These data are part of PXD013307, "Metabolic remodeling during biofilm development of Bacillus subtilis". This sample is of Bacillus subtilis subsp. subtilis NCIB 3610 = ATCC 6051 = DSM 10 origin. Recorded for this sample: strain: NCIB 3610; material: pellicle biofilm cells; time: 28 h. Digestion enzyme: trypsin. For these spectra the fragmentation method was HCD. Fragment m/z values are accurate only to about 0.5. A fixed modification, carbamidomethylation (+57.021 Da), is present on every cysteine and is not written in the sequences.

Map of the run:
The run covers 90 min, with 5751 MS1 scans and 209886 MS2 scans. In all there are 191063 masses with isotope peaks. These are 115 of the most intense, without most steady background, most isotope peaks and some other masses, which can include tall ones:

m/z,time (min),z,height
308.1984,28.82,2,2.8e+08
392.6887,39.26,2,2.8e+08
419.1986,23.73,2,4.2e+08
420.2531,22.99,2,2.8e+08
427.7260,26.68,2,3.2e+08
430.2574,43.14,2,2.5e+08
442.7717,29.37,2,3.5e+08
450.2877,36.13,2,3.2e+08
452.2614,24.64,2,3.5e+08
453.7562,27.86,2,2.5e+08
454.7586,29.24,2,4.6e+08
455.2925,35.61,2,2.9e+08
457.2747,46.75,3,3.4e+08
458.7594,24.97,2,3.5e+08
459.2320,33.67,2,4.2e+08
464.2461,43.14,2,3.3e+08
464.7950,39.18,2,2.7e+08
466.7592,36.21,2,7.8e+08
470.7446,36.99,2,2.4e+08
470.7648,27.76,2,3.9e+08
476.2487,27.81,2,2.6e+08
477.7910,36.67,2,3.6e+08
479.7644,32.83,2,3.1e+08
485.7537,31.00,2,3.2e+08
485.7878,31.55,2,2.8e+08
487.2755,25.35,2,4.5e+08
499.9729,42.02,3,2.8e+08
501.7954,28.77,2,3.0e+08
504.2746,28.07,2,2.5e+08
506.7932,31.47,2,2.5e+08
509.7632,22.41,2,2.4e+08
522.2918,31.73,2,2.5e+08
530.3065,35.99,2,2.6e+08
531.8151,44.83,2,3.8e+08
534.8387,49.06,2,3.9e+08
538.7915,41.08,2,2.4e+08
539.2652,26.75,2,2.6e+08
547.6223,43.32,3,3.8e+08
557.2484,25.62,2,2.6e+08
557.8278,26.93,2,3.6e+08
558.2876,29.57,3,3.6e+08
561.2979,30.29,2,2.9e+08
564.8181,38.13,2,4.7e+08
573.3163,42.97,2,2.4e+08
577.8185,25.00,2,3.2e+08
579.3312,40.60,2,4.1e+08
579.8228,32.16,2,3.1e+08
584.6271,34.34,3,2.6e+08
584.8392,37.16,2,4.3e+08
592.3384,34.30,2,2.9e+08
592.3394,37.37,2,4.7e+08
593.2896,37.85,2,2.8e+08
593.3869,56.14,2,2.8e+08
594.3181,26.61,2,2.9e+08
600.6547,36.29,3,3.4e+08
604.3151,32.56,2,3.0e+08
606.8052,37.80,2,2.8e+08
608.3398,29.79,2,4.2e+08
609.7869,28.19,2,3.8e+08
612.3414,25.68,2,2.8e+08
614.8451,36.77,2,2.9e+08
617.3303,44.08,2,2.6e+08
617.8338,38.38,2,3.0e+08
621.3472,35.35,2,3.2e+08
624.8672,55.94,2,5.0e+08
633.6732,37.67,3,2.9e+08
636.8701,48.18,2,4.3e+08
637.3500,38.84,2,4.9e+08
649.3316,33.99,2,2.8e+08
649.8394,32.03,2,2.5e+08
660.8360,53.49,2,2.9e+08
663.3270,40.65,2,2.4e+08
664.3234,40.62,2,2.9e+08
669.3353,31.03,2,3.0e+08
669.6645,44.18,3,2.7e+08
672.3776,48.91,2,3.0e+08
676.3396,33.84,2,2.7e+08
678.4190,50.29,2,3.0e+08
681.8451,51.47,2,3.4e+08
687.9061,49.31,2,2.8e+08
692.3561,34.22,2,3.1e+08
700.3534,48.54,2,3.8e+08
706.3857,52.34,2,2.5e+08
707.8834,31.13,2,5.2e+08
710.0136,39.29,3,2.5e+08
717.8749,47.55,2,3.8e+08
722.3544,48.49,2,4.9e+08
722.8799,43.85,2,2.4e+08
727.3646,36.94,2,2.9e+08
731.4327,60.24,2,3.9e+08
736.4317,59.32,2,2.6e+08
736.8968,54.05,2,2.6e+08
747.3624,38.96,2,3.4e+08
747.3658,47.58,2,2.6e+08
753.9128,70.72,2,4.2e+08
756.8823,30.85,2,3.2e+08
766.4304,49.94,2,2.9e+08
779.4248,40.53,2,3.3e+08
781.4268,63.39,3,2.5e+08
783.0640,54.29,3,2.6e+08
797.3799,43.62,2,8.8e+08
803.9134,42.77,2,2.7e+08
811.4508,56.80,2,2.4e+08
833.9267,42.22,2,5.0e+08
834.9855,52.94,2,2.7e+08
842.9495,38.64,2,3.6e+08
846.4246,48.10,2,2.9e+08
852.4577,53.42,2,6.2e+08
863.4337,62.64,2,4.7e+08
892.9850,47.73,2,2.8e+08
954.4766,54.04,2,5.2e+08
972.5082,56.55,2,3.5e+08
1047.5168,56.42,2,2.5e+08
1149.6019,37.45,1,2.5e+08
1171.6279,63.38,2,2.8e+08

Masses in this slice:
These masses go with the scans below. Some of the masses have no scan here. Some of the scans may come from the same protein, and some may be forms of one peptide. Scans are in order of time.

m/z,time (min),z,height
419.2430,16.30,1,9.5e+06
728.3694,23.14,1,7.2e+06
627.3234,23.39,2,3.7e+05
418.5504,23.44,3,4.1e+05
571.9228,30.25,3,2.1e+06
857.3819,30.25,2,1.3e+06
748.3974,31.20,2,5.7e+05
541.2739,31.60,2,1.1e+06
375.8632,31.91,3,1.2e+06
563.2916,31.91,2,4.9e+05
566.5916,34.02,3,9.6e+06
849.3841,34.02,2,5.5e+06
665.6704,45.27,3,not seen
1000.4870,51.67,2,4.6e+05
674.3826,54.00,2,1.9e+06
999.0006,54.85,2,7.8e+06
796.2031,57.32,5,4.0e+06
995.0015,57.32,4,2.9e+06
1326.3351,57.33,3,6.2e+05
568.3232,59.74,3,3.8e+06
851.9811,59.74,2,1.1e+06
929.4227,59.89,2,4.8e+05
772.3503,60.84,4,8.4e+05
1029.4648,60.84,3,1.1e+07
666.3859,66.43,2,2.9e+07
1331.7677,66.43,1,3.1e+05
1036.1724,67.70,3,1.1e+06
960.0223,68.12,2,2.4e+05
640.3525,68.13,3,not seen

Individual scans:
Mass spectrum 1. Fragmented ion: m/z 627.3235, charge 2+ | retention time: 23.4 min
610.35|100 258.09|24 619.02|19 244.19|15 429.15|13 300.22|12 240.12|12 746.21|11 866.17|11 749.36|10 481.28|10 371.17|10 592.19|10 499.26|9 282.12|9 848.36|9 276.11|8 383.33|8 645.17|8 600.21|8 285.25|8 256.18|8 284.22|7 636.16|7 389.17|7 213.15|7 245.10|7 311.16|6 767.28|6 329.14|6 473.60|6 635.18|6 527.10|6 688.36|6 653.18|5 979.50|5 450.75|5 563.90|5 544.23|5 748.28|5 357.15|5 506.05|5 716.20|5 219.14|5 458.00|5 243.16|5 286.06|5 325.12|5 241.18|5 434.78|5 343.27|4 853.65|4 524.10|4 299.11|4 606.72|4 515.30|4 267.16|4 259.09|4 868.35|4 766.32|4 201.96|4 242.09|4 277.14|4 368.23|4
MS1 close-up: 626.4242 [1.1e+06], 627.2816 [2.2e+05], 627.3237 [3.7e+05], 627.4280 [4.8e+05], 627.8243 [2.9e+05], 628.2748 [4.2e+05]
Hits: {"EAGEHEIVIEK": "99%"}
Fragment ions: b(3)-H2O = 240.12 | b(3) = 258.09 | y(2) = 276.11 | y(3)-H2O = 371.17 | y(3) = 389.17 | y(8) 2+ = 499.26 | b(5) = 524.10 | b(6)-H2O = 635.18 | b(6) = 653.18 | b(7)-H2O = 748.28 | b(7) = 766.32 | y(8)-NH3 = 979.50

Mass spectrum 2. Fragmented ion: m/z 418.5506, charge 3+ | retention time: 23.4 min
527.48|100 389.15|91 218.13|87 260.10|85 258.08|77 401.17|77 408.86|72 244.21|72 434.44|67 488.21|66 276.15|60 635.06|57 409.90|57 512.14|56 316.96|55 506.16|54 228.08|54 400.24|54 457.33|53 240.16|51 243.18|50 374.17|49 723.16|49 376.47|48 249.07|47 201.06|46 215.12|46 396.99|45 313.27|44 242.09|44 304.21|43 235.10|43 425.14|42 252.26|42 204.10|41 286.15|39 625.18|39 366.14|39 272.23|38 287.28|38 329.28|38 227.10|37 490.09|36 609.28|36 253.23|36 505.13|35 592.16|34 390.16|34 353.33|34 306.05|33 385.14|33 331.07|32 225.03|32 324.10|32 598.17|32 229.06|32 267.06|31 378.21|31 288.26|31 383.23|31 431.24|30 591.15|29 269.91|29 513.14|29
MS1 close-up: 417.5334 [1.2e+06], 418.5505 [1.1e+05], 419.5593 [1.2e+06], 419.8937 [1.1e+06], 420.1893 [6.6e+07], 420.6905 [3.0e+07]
The same neutral mass as scan 1, at another charge and at about the same time. Shared peaks include that scan's b(3), y(2) and y(3).
Hits: {"EAGEHEIVIEK": "95%"}
Fragment ions: b(2) = 201.06 | b(3) = 258.08 | y(2) = 276.15 | y(3) = 389.15 | y(3) M+1 = 390.16 | y(7) 2+ = 434.44 | y(4) = 488.21 | y(9) 2+ = 527.48

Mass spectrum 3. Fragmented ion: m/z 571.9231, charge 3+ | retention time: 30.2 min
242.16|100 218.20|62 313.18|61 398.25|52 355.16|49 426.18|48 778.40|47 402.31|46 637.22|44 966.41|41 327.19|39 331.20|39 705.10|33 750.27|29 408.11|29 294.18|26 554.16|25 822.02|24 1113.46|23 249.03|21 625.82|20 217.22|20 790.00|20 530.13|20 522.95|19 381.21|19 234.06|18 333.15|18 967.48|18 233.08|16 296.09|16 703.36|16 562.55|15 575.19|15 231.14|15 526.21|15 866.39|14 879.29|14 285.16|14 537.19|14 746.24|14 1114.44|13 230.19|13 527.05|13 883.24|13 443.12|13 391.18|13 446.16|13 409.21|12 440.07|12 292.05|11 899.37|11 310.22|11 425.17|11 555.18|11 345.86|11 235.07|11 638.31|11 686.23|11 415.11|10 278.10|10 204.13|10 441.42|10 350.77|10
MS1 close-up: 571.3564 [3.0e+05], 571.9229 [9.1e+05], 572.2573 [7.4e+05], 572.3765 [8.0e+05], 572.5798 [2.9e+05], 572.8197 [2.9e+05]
Hits: {"ASM[Oxidation]GTHFSELNDNFK": "99%"}
Fragment ions: a(3) = 278.10 | y(2) = 294.18 | y(3)-NH3 = 391.18 | y(3) = 408.11 | y(7) 2+ = 440.07 | b(10)-H2O 2+ = 530.13 | y(10) 2+ = 625.82 | y(5) = 637.22 | y(5) M+1 = 638.31 | y(12) 2+ = 705.10 | y(6) = 750.27 | y(13) 2+ = 778.40 | y(14) 2+ = 822.02 | y(7) = 879.29 | y(8) = 966.41 | y(8) M+1 = 967.48 | y(9) = 1113.46 | y(9) M+1 = 1114.44

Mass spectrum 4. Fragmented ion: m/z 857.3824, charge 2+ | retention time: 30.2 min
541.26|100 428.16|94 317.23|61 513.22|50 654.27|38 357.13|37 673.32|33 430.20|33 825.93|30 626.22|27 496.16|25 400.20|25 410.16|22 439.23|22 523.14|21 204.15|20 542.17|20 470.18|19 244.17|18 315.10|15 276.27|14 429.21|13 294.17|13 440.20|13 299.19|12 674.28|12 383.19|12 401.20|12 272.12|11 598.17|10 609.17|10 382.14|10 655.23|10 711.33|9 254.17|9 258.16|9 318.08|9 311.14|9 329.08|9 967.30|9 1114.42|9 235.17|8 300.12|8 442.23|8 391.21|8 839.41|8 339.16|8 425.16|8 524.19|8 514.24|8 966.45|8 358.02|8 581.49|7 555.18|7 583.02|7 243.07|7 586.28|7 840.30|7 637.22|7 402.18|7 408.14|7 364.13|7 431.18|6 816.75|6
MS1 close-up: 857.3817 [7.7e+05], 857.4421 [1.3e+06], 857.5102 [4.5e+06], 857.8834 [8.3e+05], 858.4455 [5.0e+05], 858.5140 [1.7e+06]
Same neutral mass as scan 3, in a different charge state and at about the same time. Shared peaks include that scan's y(2), y(3), y(5) and y(8).
Hits: {"ASM[Oxidation]GTHFSELNDNFK": "90%"}
Fragment ions: y(2)-H2O = 276.27 | y(2) = 294.17 | y(3)-NH3 = 391.21 | y(3) = 408.14 | y(4) = 523.14 | y(4) M+1 = 524.19 | y(5) = 637.22 | y(8) = 966.45

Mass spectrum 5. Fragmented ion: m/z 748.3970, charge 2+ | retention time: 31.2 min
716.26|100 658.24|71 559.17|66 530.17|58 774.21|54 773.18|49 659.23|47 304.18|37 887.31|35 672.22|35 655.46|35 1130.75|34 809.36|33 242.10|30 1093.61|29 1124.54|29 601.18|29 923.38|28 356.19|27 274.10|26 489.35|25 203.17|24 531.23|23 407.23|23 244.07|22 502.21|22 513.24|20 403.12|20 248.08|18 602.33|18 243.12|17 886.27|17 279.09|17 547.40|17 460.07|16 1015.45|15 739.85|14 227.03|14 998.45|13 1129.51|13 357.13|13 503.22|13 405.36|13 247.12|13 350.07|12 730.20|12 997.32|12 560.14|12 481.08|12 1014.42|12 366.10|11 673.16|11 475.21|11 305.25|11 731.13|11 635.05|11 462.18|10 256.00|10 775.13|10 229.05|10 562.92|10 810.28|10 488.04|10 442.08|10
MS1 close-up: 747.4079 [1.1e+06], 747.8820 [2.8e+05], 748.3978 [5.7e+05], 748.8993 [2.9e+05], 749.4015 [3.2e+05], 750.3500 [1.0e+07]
Hits: {"SVSEGLNHIGVVER": "99%"}
Fragment ions: b(3)-H2O = 256.00 | b(3) = 274.10 | y(2) = 304.18 | y(3) or b(4) = 403.12 | y(7) 2+ = 405.36 | b(5)-H2O = 442.08 | b(5) = 460.07 | y(8) 2+ = 462.18 | y(4) = 502.21 | y(10) 2+ or b(11) 2+ = 547.40 | y(5) = 559.17 | y(5) M+1 = 560.14 | y(12) 2+ = 655.46 | y(6) = 672.22 | y(6) M+1 = 673.16 | y(7) = 809.36 | y(7) M+1 = 810.28 | y(8) = 923.38 | y(10) or b(11) = 1093.61

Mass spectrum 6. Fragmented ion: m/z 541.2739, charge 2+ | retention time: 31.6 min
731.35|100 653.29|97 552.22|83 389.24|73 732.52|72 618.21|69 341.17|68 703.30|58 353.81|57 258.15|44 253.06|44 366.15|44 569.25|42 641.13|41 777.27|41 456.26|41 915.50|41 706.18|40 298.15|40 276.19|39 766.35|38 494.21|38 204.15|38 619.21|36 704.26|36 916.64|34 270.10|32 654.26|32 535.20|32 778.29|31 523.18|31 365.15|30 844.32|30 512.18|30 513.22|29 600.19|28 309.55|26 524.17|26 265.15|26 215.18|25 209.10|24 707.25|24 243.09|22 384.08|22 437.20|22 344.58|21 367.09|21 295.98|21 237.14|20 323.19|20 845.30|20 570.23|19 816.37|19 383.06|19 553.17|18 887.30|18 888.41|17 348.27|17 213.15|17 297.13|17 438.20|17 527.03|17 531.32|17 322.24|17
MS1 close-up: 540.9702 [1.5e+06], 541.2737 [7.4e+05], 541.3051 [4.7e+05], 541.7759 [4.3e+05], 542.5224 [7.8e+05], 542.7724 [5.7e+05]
Hits: {"EGELTYLEK": "99%"}
Fragment ions: y(2) = 276.19 | y(3) = 389.24 | b(5)-H2O = 512.18 | y(4) = 552.22 | y(4) M+1 = 553.17 | y(5) = 653.29 | y(5) M+1 = 654.26 | y(6) = 766.35

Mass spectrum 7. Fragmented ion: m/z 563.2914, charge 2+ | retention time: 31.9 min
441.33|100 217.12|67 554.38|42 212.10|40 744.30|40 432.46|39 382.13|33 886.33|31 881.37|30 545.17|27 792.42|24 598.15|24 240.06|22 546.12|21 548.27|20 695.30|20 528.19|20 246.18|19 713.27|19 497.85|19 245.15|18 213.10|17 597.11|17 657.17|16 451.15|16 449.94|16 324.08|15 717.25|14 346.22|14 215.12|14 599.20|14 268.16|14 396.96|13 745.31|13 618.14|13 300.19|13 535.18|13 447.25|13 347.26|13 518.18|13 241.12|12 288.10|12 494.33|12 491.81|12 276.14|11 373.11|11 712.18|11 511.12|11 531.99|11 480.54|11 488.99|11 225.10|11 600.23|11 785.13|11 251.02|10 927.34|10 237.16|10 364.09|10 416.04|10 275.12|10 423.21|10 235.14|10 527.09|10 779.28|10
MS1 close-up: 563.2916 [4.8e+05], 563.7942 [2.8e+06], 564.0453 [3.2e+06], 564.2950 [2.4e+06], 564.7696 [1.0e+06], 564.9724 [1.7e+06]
Hits: {"MLHSYFTVK": "99%"}
Fragment ions: a(2) = 217.12 | b(2) = 245.15 | y(2) = 246.18 | b(3)-H2O = 364.09 | b(3) = 382.13 | y(7) 2+ = 441.33 | b(4)-H2O = 451.15 | y(4) = 494.33 | y(8) 2+ = 497.85 | p-H2O 2+ = 554.38 | y(5) = 657.17 | y(6) = 744.30 | y(6) M+1 = 745.31 | b(6) = 779.28 | y(7) = 881.37

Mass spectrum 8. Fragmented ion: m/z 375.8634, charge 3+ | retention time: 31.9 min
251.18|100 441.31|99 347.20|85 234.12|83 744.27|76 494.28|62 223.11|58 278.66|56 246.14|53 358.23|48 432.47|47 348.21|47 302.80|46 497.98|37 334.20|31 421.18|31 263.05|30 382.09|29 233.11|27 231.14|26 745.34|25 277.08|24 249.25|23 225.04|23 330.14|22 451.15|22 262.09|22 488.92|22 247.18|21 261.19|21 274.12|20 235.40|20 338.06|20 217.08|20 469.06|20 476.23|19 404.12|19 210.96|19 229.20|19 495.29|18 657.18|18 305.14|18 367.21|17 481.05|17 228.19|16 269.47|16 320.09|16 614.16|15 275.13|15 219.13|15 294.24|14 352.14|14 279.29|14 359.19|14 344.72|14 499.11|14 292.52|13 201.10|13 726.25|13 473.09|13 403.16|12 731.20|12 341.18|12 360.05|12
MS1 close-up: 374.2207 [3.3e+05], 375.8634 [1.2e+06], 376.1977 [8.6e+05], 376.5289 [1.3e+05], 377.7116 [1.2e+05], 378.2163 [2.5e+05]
Same neutral mass as scan 7, at another charge and at about the same time. Shared peaks include scan 7's b(3), y(2), y(4), y(6), y(7) 2+ and y(8) 2+.
Hits: {"MLHSYFTVK": "99%"}
Fragment ions: a(2) = 217.08 | y(2)-H2O = 228.19 | y(2) = 246.14 | y(3)-NH3 = 330.14 | y(3) = 347.20 | b(3) = 382.09 | y(7) 2+ = 441.31 | b(4)-H2O = 451.15 | y(4) = 494.28 | y(4) M+1 = 495.29 | y(8) 2+ = 497.98 | y(6) = 744.27 | y(6) M+1 = 745.34

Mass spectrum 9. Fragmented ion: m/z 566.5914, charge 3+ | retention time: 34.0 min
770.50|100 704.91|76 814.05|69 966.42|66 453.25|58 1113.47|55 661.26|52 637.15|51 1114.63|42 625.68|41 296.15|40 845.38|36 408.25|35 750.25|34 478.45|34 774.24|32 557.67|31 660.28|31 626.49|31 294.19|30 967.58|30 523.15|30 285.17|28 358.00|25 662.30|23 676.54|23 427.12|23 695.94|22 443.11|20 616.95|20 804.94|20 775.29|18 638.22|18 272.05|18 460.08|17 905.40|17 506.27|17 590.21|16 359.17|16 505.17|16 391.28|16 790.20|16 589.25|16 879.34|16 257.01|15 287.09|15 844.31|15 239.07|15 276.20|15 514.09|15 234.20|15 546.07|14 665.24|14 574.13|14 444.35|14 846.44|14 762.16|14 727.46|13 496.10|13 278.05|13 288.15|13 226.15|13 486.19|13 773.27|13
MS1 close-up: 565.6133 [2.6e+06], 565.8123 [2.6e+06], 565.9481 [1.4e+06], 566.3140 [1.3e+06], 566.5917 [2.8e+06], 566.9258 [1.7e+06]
Against scan 3, this peptide measures about 16.00 Da lighter. Shared peaks include scan 3's y(3), y(5), y(6), y(7), y(8), y(9), y(10) 2+ and y(12) 2+. Shifted by that mass, divided by the ion's charge: that scan's y(13) 2+ to 770.50, y(14) 2+ to 814.05.
Hits: {"ASMGTHFSELNDNFK": "99%"}
Fragment ions: b(3)-H2O = 272.05 | y(2)-H2O = 276.20 | y(2) = 294.19 | y(3) = 408.25 | y(4)-H2O = 505.17 | y(4)-NH3 = 506.27 | y(13) 3+ = 514.09 | y(4) = 523.15 | y(9) 2+ = 557.67 | y(10) 2+ = 625.68 | y(5) = 637.15 | y(5) M+1 = 638.22 | y(11) 2+ = 676.54 | y(12) 2+ = 704.91 | y(6) = 750.25 | y(13) 2+ = 770.50 | y(14) 2+ = 814.05 | y(7) = 879.34 | y(8) = 966.42 | y(8) M+1 = 967.58 | y(9) = 1113.47 | y(9) M+1 = 1114.63

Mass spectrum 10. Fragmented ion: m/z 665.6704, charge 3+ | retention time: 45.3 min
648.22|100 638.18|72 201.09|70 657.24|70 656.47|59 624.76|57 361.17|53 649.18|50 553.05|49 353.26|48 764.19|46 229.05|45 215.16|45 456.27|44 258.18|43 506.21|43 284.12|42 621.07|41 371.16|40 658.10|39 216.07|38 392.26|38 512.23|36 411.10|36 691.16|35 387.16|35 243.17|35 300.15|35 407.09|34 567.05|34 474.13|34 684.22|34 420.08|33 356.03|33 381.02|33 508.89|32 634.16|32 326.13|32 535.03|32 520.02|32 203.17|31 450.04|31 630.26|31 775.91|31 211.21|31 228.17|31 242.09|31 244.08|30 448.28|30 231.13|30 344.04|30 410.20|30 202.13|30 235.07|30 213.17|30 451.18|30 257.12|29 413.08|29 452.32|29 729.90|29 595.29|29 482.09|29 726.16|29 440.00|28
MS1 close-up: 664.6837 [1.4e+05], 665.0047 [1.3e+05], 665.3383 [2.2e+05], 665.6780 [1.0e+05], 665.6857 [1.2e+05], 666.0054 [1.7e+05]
Hits: not identified

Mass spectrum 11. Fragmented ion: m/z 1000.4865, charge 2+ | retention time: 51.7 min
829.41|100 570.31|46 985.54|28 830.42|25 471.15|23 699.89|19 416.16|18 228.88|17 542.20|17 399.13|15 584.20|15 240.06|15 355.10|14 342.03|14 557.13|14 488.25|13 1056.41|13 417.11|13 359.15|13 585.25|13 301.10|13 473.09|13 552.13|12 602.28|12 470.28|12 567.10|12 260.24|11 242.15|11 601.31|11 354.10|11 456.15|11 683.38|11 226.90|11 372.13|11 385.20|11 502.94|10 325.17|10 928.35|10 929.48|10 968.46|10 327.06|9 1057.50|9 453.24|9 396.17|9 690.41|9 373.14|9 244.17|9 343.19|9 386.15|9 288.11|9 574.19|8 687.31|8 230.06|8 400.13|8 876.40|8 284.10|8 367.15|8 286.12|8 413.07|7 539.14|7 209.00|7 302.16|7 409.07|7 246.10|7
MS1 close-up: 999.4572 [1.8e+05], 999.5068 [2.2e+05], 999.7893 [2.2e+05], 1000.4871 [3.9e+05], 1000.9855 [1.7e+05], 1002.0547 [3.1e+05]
Hits: {"ANDDGEPSGTAGVPMLEVLK": "99%"}
Fragment ions: y(2)-H2O = 242.15 | y(2) = 260.24 | b(3)-NH3 = 284.10 | b(3) = 301.10 | y(3) = 359.15 | b(4)-NH3 = 399.13 | b(4) = 416.16 | b(5)-NH3 = 456.15 | y(4)-H2O = 470.28 | b(5) = 473.09 | y(4) = 488.25 | y(11)-H2O 2+ = 570.31 | a(6) = 574.19 | b(6)-H2O = 584.20 | y(5) = 601.31 | b(6) = 602.28 | y(14) 2+ = 699.89 | y(7) = 829.41 | y(7) M+1 = 830.42 | y(9)-NH3 = 968.46 | y(9) = 985.54

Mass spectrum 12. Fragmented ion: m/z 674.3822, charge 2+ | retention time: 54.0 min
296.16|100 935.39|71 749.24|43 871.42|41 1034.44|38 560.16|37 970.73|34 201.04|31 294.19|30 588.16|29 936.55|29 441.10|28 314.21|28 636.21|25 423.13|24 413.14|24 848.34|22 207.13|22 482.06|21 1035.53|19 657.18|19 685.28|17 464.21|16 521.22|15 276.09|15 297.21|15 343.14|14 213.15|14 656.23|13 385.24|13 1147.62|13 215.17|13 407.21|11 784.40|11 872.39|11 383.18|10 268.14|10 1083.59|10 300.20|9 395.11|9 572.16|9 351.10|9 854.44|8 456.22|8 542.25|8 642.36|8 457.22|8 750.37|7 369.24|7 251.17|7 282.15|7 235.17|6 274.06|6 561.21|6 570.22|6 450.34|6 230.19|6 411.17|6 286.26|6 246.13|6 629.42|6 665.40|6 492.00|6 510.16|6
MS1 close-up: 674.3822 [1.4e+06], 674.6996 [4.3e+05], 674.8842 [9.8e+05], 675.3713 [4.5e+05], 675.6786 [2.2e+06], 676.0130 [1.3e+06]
Hits: {"VTIVSVIDNLM[Oxidation]K": "99%"}
Fragment ions: b(2) = 201.04 | y(2)-H2O = 276.09 | a(3) = 286.26 | y(2) = 294.19 | b(3)-H2O = 296.16 | b(3) = 314.21 | a(4) = 385.24 | b(4)-H2O = 395.11 | y(3) = 407.21 | b(4) = 413.14 | y(4) = 521.22 | y(5) = 636.21 | p-H2O 2+ = 665.40 | y(6) = 749.24 | y(6) M+1 = 750.37 | y(7) = 848.34 | y(8) = 935.39 | y(8) M+1 = 936.55 | y(9) = 1034.44 | y(9) M+1 = 1035.53 | y(10) = 1147.62

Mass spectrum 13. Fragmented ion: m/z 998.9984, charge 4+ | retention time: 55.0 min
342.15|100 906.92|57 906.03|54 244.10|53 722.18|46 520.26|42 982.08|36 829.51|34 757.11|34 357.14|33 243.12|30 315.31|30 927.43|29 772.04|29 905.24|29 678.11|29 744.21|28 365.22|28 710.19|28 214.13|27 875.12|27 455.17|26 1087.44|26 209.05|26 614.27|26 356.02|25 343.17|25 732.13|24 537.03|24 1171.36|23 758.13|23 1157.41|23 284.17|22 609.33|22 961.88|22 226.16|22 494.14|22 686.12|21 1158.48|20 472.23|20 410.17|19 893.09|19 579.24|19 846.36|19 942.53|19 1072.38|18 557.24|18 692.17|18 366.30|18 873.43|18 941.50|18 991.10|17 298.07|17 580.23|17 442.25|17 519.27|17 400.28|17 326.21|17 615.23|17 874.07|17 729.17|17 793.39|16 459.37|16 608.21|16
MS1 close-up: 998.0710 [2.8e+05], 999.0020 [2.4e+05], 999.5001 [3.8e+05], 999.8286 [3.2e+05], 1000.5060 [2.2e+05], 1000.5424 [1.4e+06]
Hits: {"VNEHQHTPEIEQALNEWQPGLGPITFSAHLVPM[Oxidation]TR": "90%"}
Fragment ions: b(2) = 214.13 | b(3)-NH3 = 326.21 | b(8) 2+ = 472.23 | y(4) = 520.26 | b(9) 2+ = 537.03 | b(5) = 608.21 | b(12) 2+ = 722.18 | y(14) 2+ = 772.04 | b(7) = 846.36 | b(24) 3+ = 906.92 | b(9) = 1072.38

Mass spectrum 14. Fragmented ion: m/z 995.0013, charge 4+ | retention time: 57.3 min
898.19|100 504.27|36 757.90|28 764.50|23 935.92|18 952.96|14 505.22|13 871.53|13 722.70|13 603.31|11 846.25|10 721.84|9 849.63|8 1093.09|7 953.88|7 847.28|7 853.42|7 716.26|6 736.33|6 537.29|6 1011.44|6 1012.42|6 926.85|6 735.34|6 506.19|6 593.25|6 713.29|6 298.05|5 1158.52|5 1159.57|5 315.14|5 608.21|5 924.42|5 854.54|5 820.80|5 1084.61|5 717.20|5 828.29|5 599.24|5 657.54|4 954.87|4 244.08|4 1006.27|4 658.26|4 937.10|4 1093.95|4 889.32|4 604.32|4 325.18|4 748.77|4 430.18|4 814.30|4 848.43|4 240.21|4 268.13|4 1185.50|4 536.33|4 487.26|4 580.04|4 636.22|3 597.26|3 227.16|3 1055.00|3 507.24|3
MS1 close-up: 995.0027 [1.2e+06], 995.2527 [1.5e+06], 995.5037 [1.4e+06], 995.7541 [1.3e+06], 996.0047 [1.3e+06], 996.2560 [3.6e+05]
Compared with scan 13, this peptide measures about 15.99 Da lighter. Recurring here: scan 13's b(5), b(7) and b(12) 2+. Moved by the same mass: scan 13's y(4) to 504.27.
Hits: {"VNEHQHTPEIEQALNEWQPGLGPITFSAHLVPMTR": "99%"}
Fragment ions: a(3) = 315.14 | b(3)-H2O = 325.18 | y(4) = 504.27 | y(4) M+1 = 505.22 | y(5) = 603.31 | y(5) M+1 = 604.32 | b(5) = 608.21 | y(6) = 716.26 | b(12) 2+ = 721.84 | b(18)-H2O 3+ = 722.70 | b(7)-H2O = 828.29 | b(7) = 846.25 | b(7) M+1 = 847.28 | y(7) = 853.42 | y(7) M+1 = 854.54 | y(8) = 924.42 | b(16) 2+ = 935.92 | y(18)-NH3 2+ or y(18)-H2O 2+ = 952.96 | y(9) = 1011.44 | y(10) = 1158.52 | b(10) = 1185.50

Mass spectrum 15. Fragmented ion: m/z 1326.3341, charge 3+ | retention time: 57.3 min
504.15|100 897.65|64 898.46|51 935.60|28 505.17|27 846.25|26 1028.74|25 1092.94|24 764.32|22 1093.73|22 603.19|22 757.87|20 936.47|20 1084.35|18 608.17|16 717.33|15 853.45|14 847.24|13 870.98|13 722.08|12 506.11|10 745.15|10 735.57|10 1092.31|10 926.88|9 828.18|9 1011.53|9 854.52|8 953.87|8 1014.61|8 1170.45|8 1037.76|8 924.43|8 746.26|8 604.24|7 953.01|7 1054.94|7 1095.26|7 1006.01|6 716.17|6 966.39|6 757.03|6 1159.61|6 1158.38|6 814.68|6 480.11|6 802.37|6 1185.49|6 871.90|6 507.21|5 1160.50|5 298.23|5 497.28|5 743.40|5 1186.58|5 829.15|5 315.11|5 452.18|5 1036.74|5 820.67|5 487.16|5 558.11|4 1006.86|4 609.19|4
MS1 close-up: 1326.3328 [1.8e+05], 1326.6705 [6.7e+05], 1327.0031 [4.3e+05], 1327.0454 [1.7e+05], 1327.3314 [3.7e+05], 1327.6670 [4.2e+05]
Same neutral mass as scan 14, at another charge and at about the same time. The peaks in common include that scan's b(10), b(12) 2+, b(16) 2+, y(4), y(5), y(7), y(8) and y(9).
Hits: {"VNEHQHTPEIEQALNEWQPGLGPITFSAHLVPMTR": "99%"}
Fragment ions: a(3) = 315.11 | b(4) = 480.11 | y(4)-NH3 = 487.16 | y(4) = 504.15 | y(4) M+1 = 505.17 | y(5) = 603.19 | y(5) M+1 = 604.24 | b(5) = 608.17 | b(5) M+1 = 609.19 | b(12) 2+ = 722.08 | y(13) 2+ = 735.57 | b(6) = 745.15 | y(14) 2+ = 764.32 | b(7)-H2O = 828.18 | b(7)-H2O M+1 = 829.15 | b(7) = 846.25 | b(7) M+1 = 847.24 | y(7) = 853.45 | y(7) M+1 = 854.52 | b(15) 2+ = 870.98 | y(17) 2+ = 897.65 | y(8) = 924.43 | b(16) 2+ = 935.60 | y(9) = 1011.53 | b(17) 2+ = 1028.74 | b(18) 2+ = 1092.94 | b(10) = 1185.49 | b(10) M+1 = 1186.58

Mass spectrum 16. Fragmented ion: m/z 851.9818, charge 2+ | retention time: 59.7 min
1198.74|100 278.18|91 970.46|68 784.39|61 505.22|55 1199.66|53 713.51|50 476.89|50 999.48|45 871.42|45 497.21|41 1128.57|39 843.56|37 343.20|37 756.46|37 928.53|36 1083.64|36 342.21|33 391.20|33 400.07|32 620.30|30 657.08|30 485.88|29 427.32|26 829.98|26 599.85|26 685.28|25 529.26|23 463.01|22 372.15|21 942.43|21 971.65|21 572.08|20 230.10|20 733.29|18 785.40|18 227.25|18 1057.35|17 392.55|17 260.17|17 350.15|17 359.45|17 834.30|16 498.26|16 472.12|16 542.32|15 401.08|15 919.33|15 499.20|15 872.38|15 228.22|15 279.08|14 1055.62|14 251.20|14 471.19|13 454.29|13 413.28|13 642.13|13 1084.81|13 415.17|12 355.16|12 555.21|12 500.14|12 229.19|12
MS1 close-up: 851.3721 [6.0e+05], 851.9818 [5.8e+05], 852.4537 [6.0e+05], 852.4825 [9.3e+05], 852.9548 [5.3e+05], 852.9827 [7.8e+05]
Hits: {"TNRVTIVSVIDNLMK": "99%"}
Fragment ions: y(2)-H2O = 260.17 | y(2) = 278.18 | b(3)-NH3 = 355.16 | b(3) = 372.15 | y(3) = 391.20 | b(4)-NH3 = 454.29 | b(4) = 471.19 | b(9) 2+ = 485.88 | y(4) = 505.22 | b(10) 2+ = 542.32 | b(5)-NH3 = 555.21 | b(11) 2+ = 599.85 | y(5) = 620.30 | b(6) = 685.28 | b(13) 2+ = 713.51 | y(6) = 733.29 | b(7) = 784.39 | b(7) M+1 = 785.40 | b(8) = 871.42 | b(8) M+1 = 872.38 | y(8) = 919.33 | b(9) = 970.46 | b(9) M+1 = 971.65 | a(10) = 1055.62 | b(10) = 1083.64 | b(10) M+1 = 1084.81 | b(11) = 1198.74 | b(11) M+1 = 1199.66

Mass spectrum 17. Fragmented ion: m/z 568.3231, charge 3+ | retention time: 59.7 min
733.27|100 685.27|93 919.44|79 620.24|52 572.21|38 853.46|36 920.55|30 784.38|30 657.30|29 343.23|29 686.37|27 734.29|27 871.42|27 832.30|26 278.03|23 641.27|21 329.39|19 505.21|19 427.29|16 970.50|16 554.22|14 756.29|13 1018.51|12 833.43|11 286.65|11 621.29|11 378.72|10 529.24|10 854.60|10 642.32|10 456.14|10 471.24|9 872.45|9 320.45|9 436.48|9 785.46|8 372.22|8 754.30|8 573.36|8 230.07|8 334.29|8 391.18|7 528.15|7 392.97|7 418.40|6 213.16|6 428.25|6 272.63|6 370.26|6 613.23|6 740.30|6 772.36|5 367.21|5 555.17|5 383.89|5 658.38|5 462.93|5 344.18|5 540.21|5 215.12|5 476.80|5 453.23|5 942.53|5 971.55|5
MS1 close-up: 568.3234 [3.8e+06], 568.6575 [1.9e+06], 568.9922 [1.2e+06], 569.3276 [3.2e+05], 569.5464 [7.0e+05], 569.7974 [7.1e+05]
The same neutral mass as scan 16, in a different charge state and at about the same time. Recurring here: scan 16's b(8), b(9), y(2), y(3), y(4), y(5), y(6) and y(8).
Hits: {"TNRVTIVSVIDNLMK": "99%"}
Fragment ions: y(2) = 278.03 | b(5) 2+ = 286.65 | b(6) 2+ = 343.23 | y(6) 2+ = 367.21 | b(3) = 372.22 | y(3) = 391.18 | b(8)-H2O 2+ = 427.29 | b(8) 2+ = 436.48 | b(4)-H2O = 453.23 | b(4) = 471.24 | b(9)-H2O 2+ = 476.80 | y(4) = 505.21 | b(5)-H2O = 554.22 | b(5) = 572.21 | b(5) M+1 = 573.36 | y(5) = 620.24 | y(5) M+1 = 621.29 | b(6) = 685.27 | b(6) M+1 = 686.37 | y(6) = 733.27 | y(6) M+1 = 734.29 | b(7) = 784.38 | b(7) M+1 = 785.46 | y(7) = 832.30 | y(7) M+1 = 833.43 | b(8)-H2O = 853.46 | b(8)-H2O M+1 = 854.60 | b(8) = 871.42 | b(8) M+1 = 872.45 | y(8) = 919.44 | y(8) M+1 = 920.55 | b(9) = 970.50 | b(9) M+1 = 971.55 | y(9) = 1018.51

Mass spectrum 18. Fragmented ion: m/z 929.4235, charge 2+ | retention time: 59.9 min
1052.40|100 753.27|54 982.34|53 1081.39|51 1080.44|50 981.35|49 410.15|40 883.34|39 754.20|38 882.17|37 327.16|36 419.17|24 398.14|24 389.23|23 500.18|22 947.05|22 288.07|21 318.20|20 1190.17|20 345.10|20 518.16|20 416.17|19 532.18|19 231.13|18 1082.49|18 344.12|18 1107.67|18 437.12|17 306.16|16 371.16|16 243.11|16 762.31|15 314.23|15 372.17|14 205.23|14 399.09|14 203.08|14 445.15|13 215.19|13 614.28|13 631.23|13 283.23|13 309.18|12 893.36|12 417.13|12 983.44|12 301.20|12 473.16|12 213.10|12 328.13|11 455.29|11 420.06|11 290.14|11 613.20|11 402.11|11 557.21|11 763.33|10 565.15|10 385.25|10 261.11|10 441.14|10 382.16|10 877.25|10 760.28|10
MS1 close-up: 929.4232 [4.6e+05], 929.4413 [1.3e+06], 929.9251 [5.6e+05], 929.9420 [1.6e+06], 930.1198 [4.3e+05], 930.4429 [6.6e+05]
Hits: {"ETNAFSEWMTELTNGK": "99%"}
Fragment ions: a(2) = 203.08 | b(2)-H2O = 213.10 | b(2) = 231.13 | y(3) = 318.20 | b(3)-H2O = 327.16 | b(3) = 345.10 | b(4)-H2O = 398.14 | b(4) = 416.17 | y(4) = 419.17 | y(5) = 532.18 | b(7)-NH3 or y(7) = 762.31 | y(8) = 893.36

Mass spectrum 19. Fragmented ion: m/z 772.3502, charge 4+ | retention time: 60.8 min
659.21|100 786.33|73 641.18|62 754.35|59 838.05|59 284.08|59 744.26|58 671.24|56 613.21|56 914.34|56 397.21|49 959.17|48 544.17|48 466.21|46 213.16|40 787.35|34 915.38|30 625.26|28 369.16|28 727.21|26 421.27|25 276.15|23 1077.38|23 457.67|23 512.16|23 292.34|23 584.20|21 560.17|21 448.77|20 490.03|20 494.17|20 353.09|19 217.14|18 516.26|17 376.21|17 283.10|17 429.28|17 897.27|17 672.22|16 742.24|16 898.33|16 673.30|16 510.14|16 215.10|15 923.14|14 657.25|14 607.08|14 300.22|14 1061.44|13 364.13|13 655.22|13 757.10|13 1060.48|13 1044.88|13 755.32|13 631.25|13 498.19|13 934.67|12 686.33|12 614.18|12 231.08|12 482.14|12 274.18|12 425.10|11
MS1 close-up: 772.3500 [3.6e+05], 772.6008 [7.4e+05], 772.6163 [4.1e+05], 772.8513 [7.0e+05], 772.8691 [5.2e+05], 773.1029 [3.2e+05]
Hits: {"LTCDLTADDLHDLYSEFYQDSYFVR": "99%"}
Fragment ions: b(2) = 215.10 | y(2) = 274.18 | y(3) = 421.27 | y(7) 2+ = 457.67 | b(4) = 490.03 | y(4) = 584.20 | y(5) = 671.24 | y(5) M+1 = 672.22 | b(13) 2+ = 742.24 | y(6) = 786.33 | y(6) M+1 = 787.35 | y(7) = 914.34 | y(7) M+1 = 915.38 | y(8) = 1077.38

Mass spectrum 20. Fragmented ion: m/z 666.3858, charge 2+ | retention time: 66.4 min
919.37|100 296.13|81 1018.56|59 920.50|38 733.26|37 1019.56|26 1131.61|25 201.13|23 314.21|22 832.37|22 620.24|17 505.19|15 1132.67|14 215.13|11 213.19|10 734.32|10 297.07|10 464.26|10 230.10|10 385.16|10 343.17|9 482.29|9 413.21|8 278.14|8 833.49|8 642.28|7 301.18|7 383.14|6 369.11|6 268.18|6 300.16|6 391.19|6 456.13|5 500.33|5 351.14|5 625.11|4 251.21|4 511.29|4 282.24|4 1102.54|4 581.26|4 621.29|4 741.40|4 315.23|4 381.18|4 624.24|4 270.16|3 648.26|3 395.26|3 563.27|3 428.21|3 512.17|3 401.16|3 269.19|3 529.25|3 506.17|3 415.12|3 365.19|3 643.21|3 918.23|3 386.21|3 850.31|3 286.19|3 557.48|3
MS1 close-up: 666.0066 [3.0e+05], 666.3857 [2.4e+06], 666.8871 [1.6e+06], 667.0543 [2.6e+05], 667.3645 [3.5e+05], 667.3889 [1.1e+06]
Compared with scan 12, this peptide measures about 15.99 Da lighter. Shared peaks include scan 12's b(2), b(3) and b(4). Shifted by that mass: scan 12's y(2) to 278.14, y(3) to 391.19, y(4) to 505.19, y(5) to 620.24, y(6) to 733.26.
Hits: {"VTIVSVIDNLMK": "99%"}
Fragment ions: b(2) = 201.13 | y(2) = 278.14 | a(3) = 286.19 | b(3)-H2O = 296.13 | b(3) = 314.21 | a(4) = 385.16 | y(3) = 391.19 | b(4)-H2O = 395.26 | b(4) = 413.21 | b(5)-H2O = 482.29 | b(5) = 500.33 | y(4) = 505.19 | y(4) M+1 = 506.17 | b(6)-H2O = 581.26 | y(5) = 620.24 | y(5) M+1 = 621.29 | y(6) = 733.26 | y(6) M+1 = 734.32 | y(7) = 832.37 | y(7) M+1 = 833.49 | y(8) = 919.37 | y(8) M+1 = 920.50 | y(9) = 1018.56 | y(9) M+1 = 1019.56 | y(10) = 1131.61 | y(10) M+1 = 1132.67

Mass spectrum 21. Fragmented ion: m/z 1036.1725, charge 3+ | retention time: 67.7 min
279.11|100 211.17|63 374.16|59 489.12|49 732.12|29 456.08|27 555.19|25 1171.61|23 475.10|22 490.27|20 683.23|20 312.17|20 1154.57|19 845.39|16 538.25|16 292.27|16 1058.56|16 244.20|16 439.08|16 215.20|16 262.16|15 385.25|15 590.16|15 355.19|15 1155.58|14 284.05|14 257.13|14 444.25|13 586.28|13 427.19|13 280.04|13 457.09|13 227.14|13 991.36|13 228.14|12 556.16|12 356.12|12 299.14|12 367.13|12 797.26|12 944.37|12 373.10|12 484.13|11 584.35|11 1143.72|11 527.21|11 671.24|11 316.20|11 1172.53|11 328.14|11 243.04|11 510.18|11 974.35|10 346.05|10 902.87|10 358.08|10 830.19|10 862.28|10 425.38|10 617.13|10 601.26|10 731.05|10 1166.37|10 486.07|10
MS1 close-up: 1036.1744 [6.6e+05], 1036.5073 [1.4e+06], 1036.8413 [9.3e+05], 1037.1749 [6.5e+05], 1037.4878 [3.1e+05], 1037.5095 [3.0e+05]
Hits: {"GAAGQAVQNFNLMNGWNEETGLTITPIYP": "90%"}
Fragment ions: b(4) = 257.13 | y(2) = 279.11 | b(5)-H2O = 367.13 | y(3)-H2O = 374.16 | b(5) = 385.25 | b(6)-NH3 = 439.08 | b(6) = 456.08 | y(4) = 489.12 | y(4) M+1 = 490.27 | b(7)-NH3 = 538.25 | b(7) = 555.19 | b(7) M+1 = 556.16 | y(5) = 590.16 | b(8) = 683.23 | b(9) = 797.26 | b(10) = 944.37 | y(9) = 974.35 | b(12)-NH3 = 1154.57 | b(12)-NH3 M+1 = 1155.58 | b(12) = 1171.61 | b(12) M+1 = 1172.53

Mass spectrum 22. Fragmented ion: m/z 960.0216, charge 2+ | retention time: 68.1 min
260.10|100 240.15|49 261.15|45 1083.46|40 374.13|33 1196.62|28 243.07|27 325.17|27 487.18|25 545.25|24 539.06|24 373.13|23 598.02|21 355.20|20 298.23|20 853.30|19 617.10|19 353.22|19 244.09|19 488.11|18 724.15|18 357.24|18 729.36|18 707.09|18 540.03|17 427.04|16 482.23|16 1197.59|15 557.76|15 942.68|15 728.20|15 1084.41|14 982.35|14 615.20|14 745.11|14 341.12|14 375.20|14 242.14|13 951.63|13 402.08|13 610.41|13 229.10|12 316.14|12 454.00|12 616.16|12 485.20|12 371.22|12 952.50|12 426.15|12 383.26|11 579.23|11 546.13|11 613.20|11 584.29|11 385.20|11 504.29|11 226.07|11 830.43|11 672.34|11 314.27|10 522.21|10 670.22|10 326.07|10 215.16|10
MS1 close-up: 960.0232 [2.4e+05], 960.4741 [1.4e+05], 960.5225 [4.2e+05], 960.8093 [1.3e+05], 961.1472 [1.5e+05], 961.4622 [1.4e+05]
Hits: {"MQIDSIDFQILQLLNK": "99%"}
Fragment ions: b(2)-H2O = 242.14 | b(2)-NH3 or y(2)-H2O = 243.07 | b(2) = 260.10 | b(3)-H2O = 355.20 | y(3)-NH3 = 357.24 | b(3) = 373.13 | y(3) = 374.13 | y(8) 2+ = 485.20 | y(4) = 487.18 | y(5) = 615.20 | b(6)-H2O = 670.22 | y(6) = 728.20 | y(14) 2+ = 830.43

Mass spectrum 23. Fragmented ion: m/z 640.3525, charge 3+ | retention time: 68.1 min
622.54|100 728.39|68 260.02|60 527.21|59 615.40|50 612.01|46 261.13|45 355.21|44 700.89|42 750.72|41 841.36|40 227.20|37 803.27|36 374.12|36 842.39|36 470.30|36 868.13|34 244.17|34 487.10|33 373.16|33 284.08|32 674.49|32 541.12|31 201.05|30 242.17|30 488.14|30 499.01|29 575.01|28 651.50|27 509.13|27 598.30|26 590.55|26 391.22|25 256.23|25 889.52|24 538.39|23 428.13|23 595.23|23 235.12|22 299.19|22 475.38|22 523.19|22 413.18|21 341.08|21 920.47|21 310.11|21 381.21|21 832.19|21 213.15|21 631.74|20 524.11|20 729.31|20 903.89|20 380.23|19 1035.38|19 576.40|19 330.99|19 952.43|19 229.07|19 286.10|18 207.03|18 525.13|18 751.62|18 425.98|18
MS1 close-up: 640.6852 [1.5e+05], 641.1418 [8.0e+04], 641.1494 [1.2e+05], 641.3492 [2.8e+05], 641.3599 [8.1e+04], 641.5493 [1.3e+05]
Same neutral mass as scan 22, at another charge and at about the same time. Shared peaks include scan 22's b(2), b(3), y(3), y(4), y(5) and y(6).
Hits: {"MQIDSIDFQILQLLNK": "99%"}
Fragment ions: b(2) = 260.02 | b(3) = 373.16 | y(3) = 374.12 | y(4) = 487.10 | y(5)-NH3 = 598.30 | y(5) = 615.40 | y(6) = 728.39 | y(6) M+1 = 729.31 | b(7) = 803.27 | y(7) = 841.36

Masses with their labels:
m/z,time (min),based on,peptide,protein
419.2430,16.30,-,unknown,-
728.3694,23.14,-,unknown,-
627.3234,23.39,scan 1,EAGEHEIVIEK,yvyE
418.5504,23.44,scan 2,EAGEHEIVIEK,yvyE
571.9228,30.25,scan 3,ASM[Oxidation]GTHFSELNDNFK,argC
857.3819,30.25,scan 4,ASM[Oxidation]GTHFSELNDNFK,argC
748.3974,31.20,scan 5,SVSEGLNHIGVVER,yvyE
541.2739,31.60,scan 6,EGELTYLEK,yvyE
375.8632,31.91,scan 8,MLHSYFTVK,yvyE
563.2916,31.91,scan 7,MLHSYFTVK,yvyE
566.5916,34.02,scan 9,ASMGTHFSELNDNFK,argC
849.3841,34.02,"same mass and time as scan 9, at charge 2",ASMGTHFSELNDNFK,argC
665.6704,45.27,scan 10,unknown,-
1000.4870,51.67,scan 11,ANDDGEPSGTAGVPMLEVLK,yvyE
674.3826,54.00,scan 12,VTIVSVIDNLM[Oxidation]K,argC
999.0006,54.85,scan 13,VNEHQHTPEIEQALNEWQPGLGPITFSAHLVPM[Oxidation]TR,argC
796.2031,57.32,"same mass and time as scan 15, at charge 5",VNEHQHTPEIEQALNEWQPGLGPITFSAHLVPMTR,argC
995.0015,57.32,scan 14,VNEHQHTPEIEQALNEWQPGLGPITFSAHLVPMTR,argC
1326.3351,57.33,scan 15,VNEHQHTPEIEQALNEWQPGLGPITFSAHLVPMTR,argC
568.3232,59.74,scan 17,TNRVTIVSVIDNLMK,argC
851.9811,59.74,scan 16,TNRVTIVSVIDNLMK,argC
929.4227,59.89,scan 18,ETNAFSEWMTELTNGK,yvyE
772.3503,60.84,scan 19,LTCDLTADDLHDLYSEFYQDSYFVR,argC
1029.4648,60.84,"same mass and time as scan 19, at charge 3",LTCDLTADDLHDLYSEFYQDSYFVR,argC
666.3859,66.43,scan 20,VTIVSVIDNLMK,argC
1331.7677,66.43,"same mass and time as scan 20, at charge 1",VTIVSVIDNLMK,argC
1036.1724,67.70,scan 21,GAAGQAVQNFNLMNGWNEETGLTITPIYP,argC
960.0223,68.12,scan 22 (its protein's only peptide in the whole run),MQIDSIDFQILQLLNK,lrpB (rests on one peptide)
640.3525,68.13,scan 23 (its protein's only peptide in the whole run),MQIDSIDFQILQLLNK,lrpB (rests on one peptide)

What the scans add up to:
- Scans 1, 2, 5, 6, 7, 8, 11 and 18: 6 peptides of IMPACT family member YvyE (yvyE, P32437). These scans cover residues 1-20, 68-87, 119-132, 180-195 and 200-208 of its 217 residues.
- Scans 3, 4, 9, 12, 13, 14, 15, 16, 17, 19, 20 and 21: 6 peptides of N-acetyl-gamma-glutamyl-phosphate reductase (argC, P23715). These scans cover residues 187-201, 205-239, 249-273 and 302-345 of its 345 residues.